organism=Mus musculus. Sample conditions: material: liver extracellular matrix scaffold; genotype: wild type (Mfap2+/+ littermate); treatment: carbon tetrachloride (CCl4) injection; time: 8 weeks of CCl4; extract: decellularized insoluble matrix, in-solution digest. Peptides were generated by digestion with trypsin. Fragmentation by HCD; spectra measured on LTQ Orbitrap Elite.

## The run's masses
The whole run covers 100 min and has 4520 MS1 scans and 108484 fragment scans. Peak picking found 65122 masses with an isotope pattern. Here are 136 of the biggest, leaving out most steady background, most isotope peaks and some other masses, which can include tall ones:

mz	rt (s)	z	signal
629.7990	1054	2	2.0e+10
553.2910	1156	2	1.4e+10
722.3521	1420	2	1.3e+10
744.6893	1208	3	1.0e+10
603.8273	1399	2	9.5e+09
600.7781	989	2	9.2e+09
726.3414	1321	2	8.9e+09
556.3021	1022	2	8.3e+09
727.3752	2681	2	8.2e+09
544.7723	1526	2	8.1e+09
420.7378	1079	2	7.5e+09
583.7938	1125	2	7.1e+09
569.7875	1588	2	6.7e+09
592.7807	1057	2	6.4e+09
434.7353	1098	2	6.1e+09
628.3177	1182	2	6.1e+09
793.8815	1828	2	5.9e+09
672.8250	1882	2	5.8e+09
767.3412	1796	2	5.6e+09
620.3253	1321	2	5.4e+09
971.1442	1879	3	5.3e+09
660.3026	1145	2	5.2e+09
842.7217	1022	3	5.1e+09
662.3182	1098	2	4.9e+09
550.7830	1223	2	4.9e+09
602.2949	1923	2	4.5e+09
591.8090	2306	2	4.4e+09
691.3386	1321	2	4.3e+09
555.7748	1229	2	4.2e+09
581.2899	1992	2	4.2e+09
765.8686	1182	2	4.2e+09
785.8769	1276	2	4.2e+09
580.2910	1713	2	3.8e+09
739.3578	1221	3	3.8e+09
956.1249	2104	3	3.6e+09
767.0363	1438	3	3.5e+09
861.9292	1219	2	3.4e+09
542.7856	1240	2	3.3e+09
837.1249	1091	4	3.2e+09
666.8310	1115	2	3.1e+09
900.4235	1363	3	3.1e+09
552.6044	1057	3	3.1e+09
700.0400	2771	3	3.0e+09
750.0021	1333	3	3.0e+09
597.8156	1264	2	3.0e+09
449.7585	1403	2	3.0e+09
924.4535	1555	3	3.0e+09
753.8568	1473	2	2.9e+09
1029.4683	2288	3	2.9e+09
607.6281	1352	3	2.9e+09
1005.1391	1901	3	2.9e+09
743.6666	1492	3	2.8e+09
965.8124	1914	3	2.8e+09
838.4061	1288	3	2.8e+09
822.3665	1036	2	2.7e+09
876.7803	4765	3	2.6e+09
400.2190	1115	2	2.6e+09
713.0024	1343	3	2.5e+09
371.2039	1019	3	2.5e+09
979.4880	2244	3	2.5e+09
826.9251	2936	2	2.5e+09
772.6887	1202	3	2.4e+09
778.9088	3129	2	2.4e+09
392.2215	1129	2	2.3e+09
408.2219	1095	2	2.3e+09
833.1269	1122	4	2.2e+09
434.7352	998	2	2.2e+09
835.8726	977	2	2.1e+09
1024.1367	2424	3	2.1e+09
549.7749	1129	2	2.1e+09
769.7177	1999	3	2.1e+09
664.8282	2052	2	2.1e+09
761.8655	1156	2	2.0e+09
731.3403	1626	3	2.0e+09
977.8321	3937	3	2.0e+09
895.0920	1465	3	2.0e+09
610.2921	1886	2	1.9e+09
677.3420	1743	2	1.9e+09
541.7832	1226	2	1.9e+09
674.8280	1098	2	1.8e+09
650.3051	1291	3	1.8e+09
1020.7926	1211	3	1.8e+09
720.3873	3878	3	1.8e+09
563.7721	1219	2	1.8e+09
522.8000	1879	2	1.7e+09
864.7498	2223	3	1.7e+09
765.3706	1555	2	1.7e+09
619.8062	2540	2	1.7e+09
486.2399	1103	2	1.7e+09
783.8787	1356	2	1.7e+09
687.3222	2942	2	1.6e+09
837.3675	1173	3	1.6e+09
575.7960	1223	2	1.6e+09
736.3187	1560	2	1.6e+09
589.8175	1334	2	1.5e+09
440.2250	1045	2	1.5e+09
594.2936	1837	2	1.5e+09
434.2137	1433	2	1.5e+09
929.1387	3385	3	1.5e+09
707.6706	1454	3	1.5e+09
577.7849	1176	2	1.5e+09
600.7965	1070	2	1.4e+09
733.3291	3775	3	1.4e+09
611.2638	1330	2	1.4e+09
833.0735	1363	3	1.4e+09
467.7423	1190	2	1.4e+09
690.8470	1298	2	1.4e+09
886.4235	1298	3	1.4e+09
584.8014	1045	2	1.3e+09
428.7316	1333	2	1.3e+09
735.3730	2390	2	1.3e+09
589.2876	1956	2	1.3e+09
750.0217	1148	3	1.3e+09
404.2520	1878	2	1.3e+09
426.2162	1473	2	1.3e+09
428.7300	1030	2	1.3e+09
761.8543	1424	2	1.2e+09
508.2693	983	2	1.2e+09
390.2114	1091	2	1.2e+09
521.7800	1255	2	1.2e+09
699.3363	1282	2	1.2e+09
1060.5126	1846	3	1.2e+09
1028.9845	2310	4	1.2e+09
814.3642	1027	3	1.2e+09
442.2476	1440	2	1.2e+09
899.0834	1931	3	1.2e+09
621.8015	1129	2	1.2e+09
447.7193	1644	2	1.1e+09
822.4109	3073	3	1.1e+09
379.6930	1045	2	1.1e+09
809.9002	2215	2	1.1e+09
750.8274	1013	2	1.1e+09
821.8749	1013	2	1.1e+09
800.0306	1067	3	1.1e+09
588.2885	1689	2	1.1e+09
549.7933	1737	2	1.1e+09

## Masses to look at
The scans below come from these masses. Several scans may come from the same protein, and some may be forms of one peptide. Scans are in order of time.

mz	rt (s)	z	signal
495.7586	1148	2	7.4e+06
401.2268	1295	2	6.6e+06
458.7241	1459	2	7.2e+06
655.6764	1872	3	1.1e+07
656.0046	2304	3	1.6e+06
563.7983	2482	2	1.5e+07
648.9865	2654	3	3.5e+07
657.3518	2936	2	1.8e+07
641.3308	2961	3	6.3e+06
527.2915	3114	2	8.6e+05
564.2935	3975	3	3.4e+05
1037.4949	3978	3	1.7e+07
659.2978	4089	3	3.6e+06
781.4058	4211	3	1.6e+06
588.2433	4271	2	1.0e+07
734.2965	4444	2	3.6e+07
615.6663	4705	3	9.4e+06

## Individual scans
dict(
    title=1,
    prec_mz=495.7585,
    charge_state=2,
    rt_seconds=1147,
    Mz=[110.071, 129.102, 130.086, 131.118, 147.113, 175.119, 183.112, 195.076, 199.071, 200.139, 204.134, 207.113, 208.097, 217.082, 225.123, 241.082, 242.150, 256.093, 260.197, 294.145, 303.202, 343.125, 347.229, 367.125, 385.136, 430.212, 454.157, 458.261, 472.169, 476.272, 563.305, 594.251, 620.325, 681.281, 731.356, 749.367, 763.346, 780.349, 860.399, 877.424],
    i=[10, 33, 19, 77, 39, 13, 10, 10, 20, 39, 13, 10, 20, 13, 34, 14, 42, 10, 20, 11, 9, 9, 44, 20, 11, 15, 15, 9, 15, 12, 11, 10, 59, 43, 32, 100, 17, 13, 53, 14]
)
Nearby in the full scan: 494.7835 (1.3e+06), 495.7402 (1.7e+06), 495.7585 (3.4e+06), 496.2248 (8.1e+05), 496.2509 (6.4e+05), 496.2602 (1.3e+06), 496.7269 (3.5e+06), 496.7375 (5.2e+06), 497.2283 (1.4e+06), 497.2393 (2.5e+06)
Interpretation: LQEGSESLK
P(correct): 99%
Not ruled out: nothing close
Assignments: 129.102 is y1-H2O | 130.086 is y1-NH3 | 147.113 is y1 | 199.071 is int SE-H2O | 217.082 is int SE | 225.123 is b2-NH3 | 242.150 is b2 | 260.197 is y2 | 347.229 is y3 | 430.212 is y8-H2O(2+) | 458.261 is y4-H2O | 476.272 is y4 | 563.305 is y5 | 620.325 is y6 | 731.356 is y7-H2O | 749.367 is y7 | 860.399 is y8-NH3 | 877.424 is y8

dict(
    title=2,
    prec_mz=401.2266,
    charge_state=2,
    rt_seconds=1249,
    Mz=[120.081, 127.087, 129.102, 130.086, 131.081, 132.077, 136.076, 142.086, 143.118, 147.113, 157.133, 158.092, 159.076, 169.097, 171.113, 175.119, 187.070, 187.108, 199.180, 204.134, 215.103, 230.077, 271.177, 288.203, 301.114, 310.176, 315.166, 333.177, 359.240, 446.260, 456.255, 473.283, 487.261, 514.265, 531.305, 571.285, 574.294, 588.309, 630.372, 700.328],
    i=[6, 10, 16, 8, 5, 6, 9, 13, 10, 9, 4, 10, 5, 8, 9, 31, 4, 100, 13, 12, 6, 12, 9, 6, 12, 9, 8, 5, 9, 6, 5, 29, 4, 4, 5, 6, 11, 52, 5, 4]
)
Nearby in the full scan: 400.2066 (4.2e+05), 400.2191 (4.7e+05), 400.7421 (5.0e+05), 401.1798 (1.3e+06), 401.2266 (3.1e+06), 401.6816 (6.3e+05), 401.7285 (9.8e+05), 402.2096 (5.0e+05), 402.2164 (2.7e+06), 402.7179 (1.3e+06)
Interpretation: NQLLEGK
P(correct): 95%
Not ruled out: nothing close
Assignments: 129.102 is y1-H2O | 130.086 is y1-NH3 | 147.113 is y1 | 187.108 is y2-NH3 | 204.134 is y2 | 315.166 is y3-H2O | 333.177 is y3 | 446.260 is y4

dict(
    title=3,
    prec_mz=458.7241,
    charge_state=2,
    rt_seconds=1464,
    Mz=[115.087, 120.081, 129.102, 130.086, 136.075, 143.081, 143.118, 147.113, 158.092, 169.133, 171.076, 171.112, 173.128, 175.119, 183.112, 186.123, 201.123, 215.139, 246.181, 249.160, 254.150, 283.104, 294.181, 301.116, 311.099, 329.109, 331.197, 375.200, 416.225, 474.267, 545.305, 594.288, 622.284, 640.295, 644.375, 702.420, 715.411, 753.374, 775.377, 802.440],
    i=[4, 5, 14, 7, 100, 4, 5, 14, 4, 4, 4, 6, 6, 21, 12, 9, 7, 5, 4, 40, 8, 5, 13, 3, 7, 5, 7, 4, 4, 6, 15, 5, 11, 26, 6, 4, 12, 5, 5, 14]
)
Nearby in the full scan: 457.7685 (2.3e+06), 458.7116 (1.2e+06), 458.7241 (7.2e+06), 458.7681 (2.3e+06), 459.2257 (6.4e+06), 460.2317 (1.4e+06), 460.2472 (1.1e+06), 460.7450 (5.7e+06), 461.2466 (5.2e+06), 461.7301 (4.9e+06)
Interpretation: YIS[Formyl]GSSFK
P(correct): 30%
Not ruled out: YISGS[Formyl]SFK, probability 30%; YISGSS[Formyl]FK, probability 30%
The peaks do not settle the modification site.
Assignments (first sequence): 120.081 is immonium F | 129.102 is y1-H2O | 130.086 is y1-NH3 | 136.075 is immonium Y | 147.113 is y1 | 249.160 is a2 | 294.181 is y2 | 622.284 is y6-H2O | 640.295 is y6 | 753.374 is y7

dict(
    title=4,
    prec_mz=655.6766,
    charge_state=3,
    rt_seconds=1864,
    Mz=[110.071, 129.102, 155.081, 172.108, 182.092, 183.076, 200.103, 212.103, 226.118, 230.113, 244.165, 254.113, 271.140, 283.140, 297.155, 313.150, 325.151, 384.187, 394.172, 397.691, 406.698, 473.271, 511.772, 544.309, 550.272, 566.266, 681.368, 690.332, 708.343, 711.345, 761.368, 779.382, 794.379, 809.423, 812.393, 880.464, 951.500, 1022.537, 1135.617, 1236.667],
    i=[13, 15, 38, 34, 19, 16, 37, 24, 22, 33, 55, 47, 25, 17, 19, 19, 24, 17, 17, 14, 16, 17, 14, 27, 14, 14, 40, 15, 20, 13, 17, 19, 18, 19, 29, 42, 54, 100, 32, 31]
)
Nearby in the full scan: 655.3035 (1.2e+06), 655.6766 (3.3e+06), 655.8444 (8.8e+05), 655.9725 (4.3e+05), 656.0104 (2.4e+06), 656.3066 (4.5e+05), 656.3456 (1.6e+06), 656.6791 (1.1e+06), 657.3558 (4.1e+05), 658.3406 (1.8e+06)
Interpretation: QAAASATQTIAAAQHAASAPK
P(correct): 99%
Not ruled out: nothing close
Assignments: 110.071 is immonium H | 129.102 is y1-H2O | 172.108 is a2 | 182.092 is b2-H2O | 183.076 is b2-NH3 | 200.103 is b2 | 212.103 is int TQ-H2O | 230.113 is int TQ | 244.165 is y2 | 254.113 is b3-NH3 | 271.140 is b3 | 325.151 is b4-NH3 | 473.271 is y5 | 511.772 is y11(2+) | 544.309 is y6 | 681.368 is y7 | 711.345 is b8-H2O | 809.423 is y8 | 812.393 is b9-H2O | 880.464 is y9 | 951.500 is y10 | 1022.537 is y11 | 1135.617 is y12 | 1236.667 is y13

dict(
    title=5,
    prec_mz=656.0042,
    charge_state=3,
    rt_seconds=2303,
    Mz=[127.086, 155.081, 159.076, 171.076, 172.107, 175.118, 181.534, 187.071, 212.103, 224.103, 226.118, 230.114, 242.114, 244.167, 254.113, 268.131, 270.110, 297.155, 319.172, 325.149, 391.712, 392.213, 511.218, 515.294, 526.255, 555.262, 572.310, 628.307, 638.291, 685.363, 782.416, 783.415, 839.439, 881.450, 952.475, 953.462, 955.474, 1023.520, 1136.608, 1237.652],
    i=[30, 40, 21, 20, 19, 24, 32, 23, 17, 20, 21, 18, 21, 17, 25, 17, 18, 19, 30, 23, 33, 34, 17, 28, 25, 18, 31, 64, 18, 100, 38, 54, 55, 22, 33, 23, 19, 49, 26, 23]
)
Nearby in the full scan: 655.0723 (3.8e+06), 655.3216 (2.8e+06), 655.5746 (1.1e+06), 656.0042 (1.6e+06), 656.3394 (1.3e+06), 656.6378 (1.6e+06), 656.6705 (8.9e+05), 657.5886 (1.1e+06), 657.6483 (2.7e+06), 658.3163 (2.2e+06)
Relative to scan 4, the neutral mass is about 0.98 Da heavier. Recurring here: scan 4's y2. Shifted by that mass: that scan's y9 to 881.450, y10 to 952.475, y11 to 1023.520, y12 to 1136.608, y13 to 1237.652.
Interpretation: QAAASATQTIAAAQ[Deamidated]HAASAPK
P(correct): 80%
Not ruled out: nothing close
Assignments: 172.107 is a2 | 212.103 is int AAS-H2O | 230.114 is int AAS | 244.167 is y2 | 254.113 is b3-NH3 | 325.149 is b4-NH3 | 839.439 is y18-H2O(2+) | 881.450 is y9 | 952.475 is y10 | 1023.520 is y11 | 1136.608 is y12 | 1237.652 is y13

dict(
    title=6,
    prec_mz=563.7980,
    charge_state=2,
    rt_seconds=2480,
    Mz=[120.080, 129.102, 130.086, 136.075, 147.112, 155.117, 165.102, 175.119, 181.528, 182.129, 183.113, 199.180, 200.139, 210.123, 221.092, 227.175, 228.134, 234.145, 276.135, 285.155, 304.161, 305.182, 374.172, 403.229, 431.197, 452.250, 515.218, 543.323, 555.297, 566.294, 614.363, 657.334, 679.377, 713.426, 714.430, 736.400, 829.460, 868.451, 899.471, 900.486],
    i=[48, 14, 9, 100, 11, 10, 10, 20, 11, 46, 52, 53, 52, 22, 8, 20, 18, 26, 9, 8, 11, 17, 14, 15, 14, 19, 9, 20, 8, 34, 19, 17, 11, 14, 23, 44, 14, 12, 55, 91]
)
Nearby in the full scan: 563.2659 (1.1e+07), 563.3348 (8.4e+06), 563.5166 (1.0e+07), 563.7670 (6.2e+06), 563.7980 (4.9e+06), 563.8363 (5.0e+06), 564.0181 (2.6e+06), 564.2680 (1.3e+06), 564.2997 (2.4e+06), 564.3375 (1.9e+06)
Interpretation: QVYGLNFASK
P(correct): 99%
Not ruled out: nothing close
Assignments: 120.080 is immonium F | 129.102 is y1-H2O | 130.086 is y1-NH3 | 136.075 is immonium Y | 147.112 is y1 | 200.139 is a2 | 210.123 is b2-H2O | 221.092 is int YG | 228.134 is b2 | 234.145 is y2 | 285.155 is int GLN | 305.182 is y3 | 374.172 is b3-NH3 | 431.197 is b4-NH3 | 452.250 is y4 | 566.294 is y5 | 657.334 is b6-H2O | 679.377 is y6 | 736.400 is y7 | 899.471 is y8

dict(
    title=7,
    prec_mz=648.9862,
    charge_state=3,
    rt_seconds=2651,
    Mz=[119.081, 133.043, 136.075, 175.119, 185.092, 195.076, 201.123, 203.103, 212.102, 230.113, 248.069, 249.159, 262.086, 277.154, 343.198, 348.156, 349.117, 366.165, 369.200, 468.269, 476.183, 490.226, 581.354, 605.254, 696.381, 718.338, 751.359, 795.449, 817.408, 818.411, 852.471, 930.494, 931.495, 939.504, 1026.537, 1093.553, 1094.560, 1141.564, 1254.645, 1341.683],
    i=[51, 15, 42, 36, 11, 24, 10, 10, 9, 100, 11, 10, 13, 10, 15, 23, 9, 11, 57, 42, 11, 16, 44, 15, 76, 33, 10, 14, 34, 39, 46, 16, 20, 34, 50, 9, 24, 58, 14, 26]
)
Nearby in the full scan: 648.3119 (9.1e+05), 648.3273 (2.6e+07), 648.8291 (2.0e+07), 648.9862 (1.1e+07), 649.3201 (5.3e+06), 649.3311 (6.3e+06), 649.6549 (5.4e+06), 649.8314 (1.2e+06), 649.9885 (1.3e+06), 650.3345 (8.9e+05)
Interpretation: TQLTC[Carbamidomethyl]SLN[Deamidated]SSGVDIVGHR
P(correct): 99%
Not ruled out: nothing close
Assignments: 133.043 is immonium C(cam) | 175.119 is y1 | 201.123 is int SL | 212.102 is b2-H2O | 230.113 is b2 | 248.069 is int C[Carbamidomethyl]S | 262.086 is int TC[Carbamidomethyl] | 343.198 is b3 | 349.117 is int TC[Carbamidomethyl]S | 369.200 is y3 | 468.269 is y4 | 476.183 is int C[Carbamidomethyl]SLN[Deamidated] | 581.354 is y5 | 696.381 is y6 | 751.359 is y14(2+) | 795.449 is y7 | 852.471 is y8 | 939.504 is y9 | 1026.537 is y10 | 1141.564 is y11 | 1254.645 is y12 | 1341.683 is y13

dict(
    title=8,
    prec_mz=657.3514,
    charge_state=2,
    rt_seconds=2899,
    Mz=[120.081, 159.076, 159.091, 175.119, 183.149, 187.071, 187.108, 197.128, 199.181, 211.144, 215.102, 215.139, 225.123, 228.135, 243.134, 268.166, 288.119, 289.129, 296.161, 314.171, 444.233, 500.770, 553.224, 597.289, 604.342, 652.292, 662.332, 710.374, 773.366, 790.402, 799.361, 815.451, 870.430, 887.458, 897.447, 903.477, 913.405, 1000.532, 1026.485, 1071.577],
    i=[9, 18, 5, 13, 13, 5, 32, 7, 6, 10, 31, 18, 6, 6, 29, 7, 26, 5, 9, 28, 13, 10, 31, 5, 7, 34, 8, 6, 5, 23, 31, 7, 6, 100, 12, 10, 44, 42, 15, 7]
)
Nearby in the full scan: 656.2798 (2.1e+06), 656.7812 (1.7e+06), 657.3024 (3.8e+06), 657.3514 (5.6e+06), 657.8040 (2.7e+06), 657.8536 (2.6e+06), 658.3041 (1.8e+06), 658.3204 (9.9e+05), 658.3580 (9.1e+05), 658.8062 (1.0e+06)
Interpretation: DVVPLQEELSGK
P(correct): 90%
Not ruled out: ELALPGELTQSR, probability 5%
Different peptides fit this precursor.
Assignments (first sequence): 187.108 is a2 | 215.102 is b2 | 296.161 is b3-H2O | 314.171 is b3 | 500.770 is y9(2+) | 597.289 is int PLQEE | 662.332 is y6 | 710.374 is int PLQEEL | 773.366 is y7-NH3 | 790.402 is y7 | 903.477 is y8 | 1000.532 is y9
Further peaks fit a co-eluting peptide: TGELNFVSC[Carbamidomethyl]MR (2+), giving 159.076 is b2 | 175.119 is y1 | 288.119 is b3 | 553.224 is y4 | 652.292 is y5 | 799.361 is y6 | 913.405 is y7 | 1026.485 is y8

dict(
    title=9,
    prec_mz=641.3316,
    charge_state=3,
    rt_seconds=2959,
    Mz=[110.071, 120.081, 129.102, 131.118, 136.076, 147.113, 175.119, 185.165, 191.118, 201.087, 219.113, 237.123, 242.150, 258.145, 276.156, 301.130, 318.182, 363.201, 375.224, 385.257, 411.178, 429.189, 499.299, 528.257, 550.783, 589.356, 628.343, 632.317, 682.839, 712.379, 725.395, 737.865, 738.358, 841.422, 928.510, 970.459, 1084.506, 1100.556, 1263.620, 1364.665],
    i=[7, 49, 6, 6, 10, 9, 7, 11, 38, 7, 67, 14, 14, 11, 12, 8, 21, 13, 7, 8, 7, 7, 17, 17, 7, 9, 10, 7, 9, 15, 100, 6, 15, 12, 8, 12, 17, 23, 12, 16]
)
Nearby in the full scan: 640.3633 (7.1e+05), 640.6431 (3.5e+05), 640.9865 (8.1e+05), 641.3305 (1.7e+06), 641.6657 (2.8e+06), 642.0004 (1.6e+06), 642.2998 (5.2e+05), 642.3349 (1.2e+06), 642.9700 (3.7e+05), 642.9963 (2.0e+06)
Interpretation: HYQVLAEENIPENPLR
P(correct): 99%
Not ruled out: nothing close
Assignments: 110.071 is immonium H | 136.076 is immonium Y | 175.119 is y1 | 201.087 is int AE | 301.130 is b2 | 363.201 is y6(2+) | 385.257 is y3 | 411.178 is b3-H2O | 429.189 is b3 | 499.299 is y4 | 528.257 is b4 | 628.343 is y5 | 632.317 is y11-H2O(2+) | 712.379 is b6 | 725.395 is y6 | 841.422 is b7 | 970.459 is b8 | 1084.506 is b9
Further peaks fit a co-eluting peptide: FAVLQTYGDTTHTLVEK (3+), giving 147.113 is y1 | 219.113 is b2 | 276.156 is y2 | 318.182 is b3 | 375.224 is y3 | 589.356 is y5 | 928.510 is y8 | 1100.556 is y10 | 1263.620 is y11 | 1364.665 is y12

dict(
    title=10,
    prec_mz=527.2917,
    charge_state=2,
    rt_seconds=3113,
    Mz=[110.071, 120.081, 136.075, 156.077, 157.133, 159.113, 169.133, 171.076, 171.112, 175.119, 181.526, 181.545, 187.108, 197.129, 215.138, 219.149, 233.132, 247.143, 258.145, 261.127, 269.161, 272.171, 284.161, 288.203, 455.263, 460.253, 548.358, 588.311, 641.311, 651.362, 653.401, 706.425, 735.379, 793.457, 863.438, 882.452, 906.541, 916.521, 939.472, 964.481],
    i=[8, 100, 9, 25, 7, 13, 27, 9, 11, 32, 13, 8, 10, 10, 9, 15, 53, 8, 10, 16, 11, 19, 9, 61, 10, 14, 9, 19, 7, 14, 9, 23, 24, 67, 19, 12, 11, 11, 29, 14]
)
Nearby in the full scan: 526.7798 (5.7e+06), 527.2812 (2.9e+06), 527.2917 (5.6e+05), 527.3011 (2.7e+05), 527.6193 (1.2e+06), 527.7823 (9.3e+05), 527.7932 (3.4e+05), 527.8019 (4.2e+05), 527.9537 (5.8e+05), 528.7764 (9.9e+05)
Interpretation: M[Oxidation]LSGTFLLR
P(correct): 99%
Not ruled out: nothing close
Assignments: 120.081 is immonium F | 175.119 is y1 | 197.129 is b2-CH4SO | 233.132 is a2 | 258.145 is int LSG | 261.127 is b2 | 284.161 is b3-CH4SO | 288.203 is y2 | 548.358 is y4 | 706.425 is y6 | 793.457 is y7 | 906.541 is y8
Further peaks fit a co-eluting peptide: IGFFQGDIR (2+), giving 171.112 is b2 | 460.253 is y4 | 588.311 is y5 | 735.379 is y6 | 882.452 is y7 | 939.472 is y8

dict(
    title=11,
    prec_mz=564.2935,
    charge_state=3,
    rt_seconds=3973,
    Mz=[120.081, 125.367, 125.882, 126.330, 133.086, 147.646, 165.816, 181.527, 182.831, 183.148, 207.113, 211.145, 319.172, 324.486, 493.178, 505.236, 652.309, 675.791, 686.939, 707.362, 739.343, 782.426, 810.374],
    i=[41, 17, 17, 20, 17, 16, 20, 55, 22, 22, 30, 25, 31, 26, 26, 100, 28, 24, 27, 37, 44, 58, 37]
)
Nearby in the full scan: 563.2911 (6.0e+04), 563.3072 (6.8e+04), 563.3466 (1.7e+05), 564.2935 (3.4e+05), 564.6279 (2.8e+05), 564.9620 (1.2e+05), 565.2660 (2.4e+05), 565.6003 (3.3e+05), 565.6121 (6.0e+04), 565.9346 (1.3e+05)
Interpretation: LPLTVEEVASFGEGSR
P(correct): 90%
Not ruled out: nothing close
Assignments: 120.081 is immonium F | 183.148 is a2 | 211.145 is b2 | 319.172 is y3 | 505.236 is y5 | 652.309 is y6 | 739.343 is y7 | 782.426 is b7 | 810.374 is y8

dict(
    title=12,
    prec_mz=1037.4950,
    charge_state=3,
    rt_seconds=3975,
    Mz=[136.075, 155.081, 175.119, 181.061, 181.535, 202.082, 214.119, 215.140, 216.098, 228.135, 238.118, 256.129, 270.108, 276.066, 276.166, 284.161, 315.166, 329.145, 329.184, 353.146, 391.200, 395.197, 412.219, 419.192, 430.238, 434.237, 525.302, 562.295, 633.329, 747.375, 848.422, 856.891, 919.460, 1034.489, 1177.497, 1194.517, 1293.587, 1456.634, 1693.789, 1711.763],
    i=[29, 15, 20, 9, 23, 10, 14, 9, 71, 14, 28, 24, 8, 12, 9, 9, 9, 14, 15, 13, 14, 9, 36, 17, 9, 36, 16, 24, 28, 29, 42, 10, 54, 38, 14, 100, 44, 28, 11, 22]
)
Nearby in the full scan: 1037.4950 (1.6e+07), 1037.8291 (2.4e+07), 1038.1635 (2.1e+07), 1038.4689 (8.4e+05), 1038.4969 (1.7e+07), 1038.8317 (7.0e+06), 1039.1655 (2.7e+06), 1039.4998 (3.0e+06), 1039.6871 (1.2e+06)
Interpretation: SQLTISNLDVNVDPGTYVC[Carbamidomethyl]N[Deamidated]ATNAQGTTR
P(correct): 99%
Not ruled out: nothing close
Assignments: 136.075 is immonium Y | 155.081 is int PG | 175.119 is y1 | 202.082 is int SN | 214.119 is int VN | 215.140 is int LT | 216.098 is b2 | 228.135 is int NL | 238.118 is int PGT-H2O | 256.129 is int PGT | 270.108 is int DPG | 276.066 is int C[Carbamidomethyl]N[Deamidated] | 276.166 is y2 | 315.166 is int ISN | 329.145 is int DVN | 329.184 is b3 | 412.219 is b4-H2O | 419.192 is int PGTY | 434.237 is y4 | 525.302 is b5-H2O | 562.295 is y5 | 633.329 is y6 | 747.375 is y7 | 848.422 is y8 | 919.460 is y9 | 1034.489 is y10 | 1177.497 is y11-NH3 | 1194.517 is y11 | 1293.587 is y12 | 1711.763 is y16

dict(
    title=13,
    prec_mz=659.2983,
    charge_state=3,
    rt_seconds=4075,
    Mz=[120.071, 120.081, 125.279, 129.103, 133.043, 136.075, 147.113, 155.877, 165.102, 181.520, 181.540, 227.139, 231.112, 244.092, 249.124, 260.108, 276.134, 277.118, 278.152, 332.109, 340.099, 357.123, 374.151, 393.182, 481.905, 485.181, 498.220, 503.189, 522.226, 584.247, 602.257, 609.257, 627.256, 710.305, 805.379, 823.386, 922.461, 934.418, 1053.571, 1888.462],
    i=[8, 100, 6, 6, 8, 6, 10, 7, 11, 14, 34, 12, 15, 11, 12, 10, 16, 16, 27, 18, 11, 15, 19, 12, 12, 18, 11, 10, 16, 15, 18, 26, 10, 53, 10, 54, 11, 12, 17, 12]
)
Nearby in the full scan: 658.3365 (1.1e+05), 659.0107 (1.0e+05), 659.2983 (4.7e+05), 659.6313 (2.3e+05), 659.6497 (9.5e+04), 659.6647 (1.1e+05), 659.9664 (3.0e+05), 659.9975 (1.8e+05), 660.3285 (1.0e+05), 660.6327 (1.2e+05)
Interpretation: ENMQVFEFQLTSEDMK
P(correct): 99%
Not ruled out: nothing close
Assignments: 120.081 is immonium F | 129.103 is y1-H2O | 147.113 is y1 | 244.092 is b2 | 249.124 is int FE-CO | 260.108 is int MQ | 276.134 is int FQ | 277.118 is int FE | 278.152 is y2 | 332.109 is int SED | 357.123 is b3-H2O | 374.151 is int NMQ | 393.182 is y3 | 485.181 is b4-H2O | 503.189 is b4 | 522.226 is y4 | 584.247 is b5-H2O | 602.257 is b5 | 609.257 is y5 | 710.305 is y6 | 805.379 is y7-H2O | 823.386 is y7 | 934.418 is y8-NH3

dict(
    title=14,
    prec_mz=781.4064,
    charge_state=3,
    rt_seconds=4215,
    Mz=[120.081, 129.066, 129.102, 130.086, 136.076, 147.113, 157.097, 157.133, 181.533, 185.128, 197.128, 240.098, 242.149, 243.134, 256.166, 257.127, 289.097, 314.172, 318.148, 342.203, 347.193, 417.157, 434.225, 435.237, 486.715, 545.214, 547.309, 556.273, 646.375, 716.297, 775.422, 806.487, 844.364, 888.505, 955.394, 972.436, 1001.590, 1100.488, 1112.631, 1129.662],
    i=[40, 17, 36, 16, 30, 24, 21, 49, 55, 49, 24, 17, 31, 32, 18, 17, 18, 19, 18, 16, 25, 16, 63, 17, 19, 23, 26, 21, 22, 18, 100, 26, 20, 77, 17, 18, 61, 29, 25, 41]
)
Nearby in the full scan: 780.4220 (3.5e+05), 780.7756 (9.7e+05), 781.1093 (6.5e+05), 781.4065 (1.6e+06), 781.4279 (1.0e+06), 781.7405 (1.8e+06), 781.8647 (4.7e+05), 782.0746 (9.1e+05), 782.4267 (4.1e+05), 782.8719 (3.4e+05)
Interpretation: ALENQC[Carbamidomethyl]QQQIQLIEVLSAEK
P(correct): 99%
Not ruled out: nothing close
Assignments: 129.102 is y1-H2O | 130.086 is y1-NH3 | 147.113 is y1 | 157.133 is a2 | 185.128 is b2 | 242.149 is int QI | 243.134 is int LE | 257.127 is int QQ | 289.097 is int QC[Carbamidomethyl] | 314.172 is b3 | 342.203 is int IEV | 347.193 is y3 | 417.157 is int QC[Carbamidomethyl]Q | 434.225 is y4 | 545.214 is int QC[Carbamidomethyl]QQ | 547.309 is y5 | 556.273 is b5 | 646.375 is y6 | 716.297 is b6 | 775.422 is y7 | 844.364 is b7 | 888.505 is y8 | 955.394 is b8-NH3 | 1001.590 is y9 | 1100.488 is b9 | 1112.631 is y10-NH3

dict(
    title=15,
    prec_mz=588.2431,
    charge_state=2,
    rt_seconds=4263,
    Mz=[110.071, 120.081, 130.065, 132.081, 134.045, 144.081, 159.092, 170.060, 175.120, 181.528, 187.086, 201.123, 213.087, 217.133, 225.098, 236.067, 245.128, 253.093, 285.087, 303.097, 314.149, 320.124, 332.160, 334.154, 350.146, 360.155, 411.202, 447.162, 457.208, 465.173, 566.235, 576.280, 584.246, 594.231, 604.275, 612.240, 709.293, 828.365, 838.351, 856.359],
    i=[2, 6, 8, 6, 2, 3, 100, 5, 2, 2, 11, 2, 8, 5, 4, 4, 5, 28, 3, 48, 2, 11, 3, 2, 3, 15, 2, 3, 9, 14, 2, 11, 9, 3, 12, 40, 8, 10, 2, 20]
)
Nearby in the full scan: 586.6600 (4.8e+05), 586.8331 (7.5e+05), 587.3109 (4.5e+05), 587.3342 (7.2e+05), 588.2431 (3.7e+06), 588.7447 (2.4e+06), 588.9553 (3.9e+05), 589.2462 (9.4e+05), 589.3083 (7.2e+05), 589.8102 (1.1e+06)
Interpretation: DHPDFPFWD
P(correct): 99%
Not ruled out: nothing close
Assignments: 110.071 is immonium H | 120.081 is immonium F | 134.045 is y1 | 159.092 is immonium W | 213.087 is int PD | 217.133 is int FP-CO | 225.098 is a2 | 245.128 is int FP | 253.093 is b2 | 320.124 is y2 | 334.154 is int FW | 350.146 is b3 | 360.155 is int PDF | 447.162 is b4-H2O | 457.208 is int PDFP | 465.173 is b4 | 584.246 is a5 | 594.231 is b5-H2O | 604.275 is int PDFPF | 612.240 is b5 | 709.293 is b6 | 828.365 is a7 | 838.351 is b7-H2O | 856.359 is b7

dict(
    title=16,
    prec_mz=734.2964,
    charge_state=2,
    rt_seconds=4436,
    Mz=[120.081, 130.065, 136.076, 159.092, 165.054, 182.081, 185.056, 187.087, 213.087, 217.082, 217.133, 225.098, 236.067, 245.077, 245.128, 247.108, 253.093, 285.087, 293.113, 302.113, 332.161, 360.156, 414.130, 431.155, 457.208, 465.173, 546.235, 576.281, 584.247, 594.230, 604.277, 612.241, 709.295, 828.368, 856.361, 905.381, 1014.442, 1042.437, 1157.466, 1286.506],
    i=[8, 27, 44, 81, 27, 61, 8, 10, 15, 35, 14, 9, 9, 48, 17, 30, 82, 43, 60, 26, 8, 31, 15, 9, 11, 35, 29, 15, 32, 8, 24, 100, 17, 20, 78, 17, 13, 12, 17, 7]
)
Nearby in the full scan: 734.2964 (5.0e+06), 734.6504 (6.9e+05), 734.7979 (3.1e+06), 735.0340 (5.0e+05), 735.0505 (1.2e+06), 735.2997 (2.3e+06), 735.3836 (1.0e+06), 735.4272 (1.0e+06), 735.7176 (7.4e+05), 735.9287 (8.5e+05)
Compared with scan 15, the neutral mass is about 292.11 Da heavier. The peaks in common include scan 15's b2, b4, b5, b6 and b7.
Interpretation: DHPDFPFWDEY
P(correct): 99%
Not ruled out: nothing close
Assignments: 120.081 is immonium F | 136.076 is immonium Y | 159.092 is immonium W | 182.081 is y1 | 213.087 is int PD | 217.082 is int DE-CO | 217.133 is int FP-CO | 225.098 is a2 | 245.077 is int DE | 245.128 is int FP | 253.093 is b2 | 293.113 is y2-H2O | 302.113 is int WD | 360.156 is int PDF | 431.155 is int WDE | 457.208 is int PDFP | 465.173 is b4 | 546.235 is int PFWD | 584.247 is a5 | 594.230 is b5-H2O | 604.277 is int PDFPF | 612.241 is b5 | 709.295 is b6 | 828.368 is a7 | 856.361 is b7 | 1014.442 is a8 | 1042.437 is b8 | 1157.466 is b9 | 1286.506 is b10

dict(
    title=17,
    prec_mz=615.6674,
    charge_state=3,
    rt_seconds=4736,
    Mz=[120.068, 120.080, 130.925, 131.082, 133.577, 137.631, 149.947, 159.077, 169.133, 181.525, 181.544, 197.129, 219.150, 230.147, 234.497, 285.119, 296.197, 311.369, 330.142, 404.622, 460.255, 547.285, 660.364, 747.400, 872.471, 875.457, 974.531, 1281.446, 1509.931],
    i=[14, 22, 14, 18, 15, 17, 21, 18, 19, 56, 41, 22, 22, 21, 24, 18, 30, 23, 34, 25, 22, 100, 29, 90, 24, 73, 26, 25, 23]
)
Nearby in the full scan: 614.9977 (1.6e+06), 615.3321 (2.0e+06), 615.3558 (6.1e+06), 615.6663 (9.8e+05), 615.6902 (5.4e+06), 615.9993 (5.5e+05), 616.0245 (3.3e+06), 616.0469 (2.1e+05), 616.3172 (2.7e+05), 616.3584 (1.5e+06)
Interpretation: SAGNPVVFVVQSLSSTPR
P(correct): 90%
Not ruled out: nothing close
Assignments: 120.080 is immonium F | 131.082 is a2 | 159.077 is b2 | 169.133 is int PV-CO | 197.129 is int PV | 296.197 is int PVV | 330.142 is b4 | 460.255 is y4 | 547.285 is y5 | 660.364 is y6 | 747.400 is y7 | 875.457 is y8 | 974.531 is y9

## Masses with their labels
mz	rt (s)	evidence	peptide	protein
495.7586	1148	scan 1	LQEGSESLK	Stat2
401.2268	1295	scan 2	NQLLEGK	Fyco1
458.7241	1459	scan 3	YIS[Formyl]GSSFK (site uncertain)	Akr1c6
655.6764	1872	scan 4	QAAASATQTIAAAQHAASAPK	Tln1
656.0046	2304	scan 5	QAAASATQTIAAAQ[Deamidated]HAASAPK (uncertain)	Tln1, if the peptide is right
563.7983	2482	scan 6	QVYGLNFASK	Evl
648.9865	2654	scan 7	TQLTC[Carbamidomethyl]SLN[Deamidated]SSGVDIVGHR	Bsg
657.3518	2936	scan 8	DVVPLQEELSGK	Fyco1
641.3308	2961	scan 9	HYQVLAEENIPENPLR	Stat2
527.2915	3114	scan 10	M[Oxidation]LSGTFLLR	Stat2
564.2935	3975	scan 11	LPLTVEEVASFGEGSR	Fyco1
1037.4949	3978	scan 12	SQLTISNLDVNVDPGTYVC[Carbamidomethyl]N[Deamidated]ATNAQGTTR	Bsg
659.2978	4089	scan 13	ENMQVFEFQLTSEDMK	Akr1c6
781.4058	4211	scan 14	ALENQC[Carbamidomethyl]QQQIQLIEVLSAEK	Fyco1
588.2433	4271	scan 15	DHPDFPFWD	Akr1c6
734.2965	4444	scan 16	DHPDFPFWDEY	Akr1c6
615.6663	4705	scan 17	SAGNPVVFVVQSLSSTPR	Patj

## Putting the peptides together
- Scans 1, 9 and 10: 3 peptides of Signal transducer and activator of transcription 2 (Stat2, Q9WVL2). These scans cover residues 350-358, 592-600 and 646-661 of its 923 residues.
- Scans 2, 8, 11 and 14: 4 peptides of FYVE and coiled-coil domain-containing protein 1 (Fyco1, Q8VDC1). These scans cover residues 442-453, 596-602, 696-715 and 1309-1324 of its 1437 residues.
- Scans 3, 13, 15 and 16: 4 peptides of Estradiol 17 beta-dehydrogenase 5 (Akr1c6, P70694). These scans cover residues 279-294 and 305-323 of its 323 residues.
- Scans 7 and 12: 2 peptides of Basigin (Bsg, P18572). These scans cover residues 153-170 and 287-315 of its 389 residues.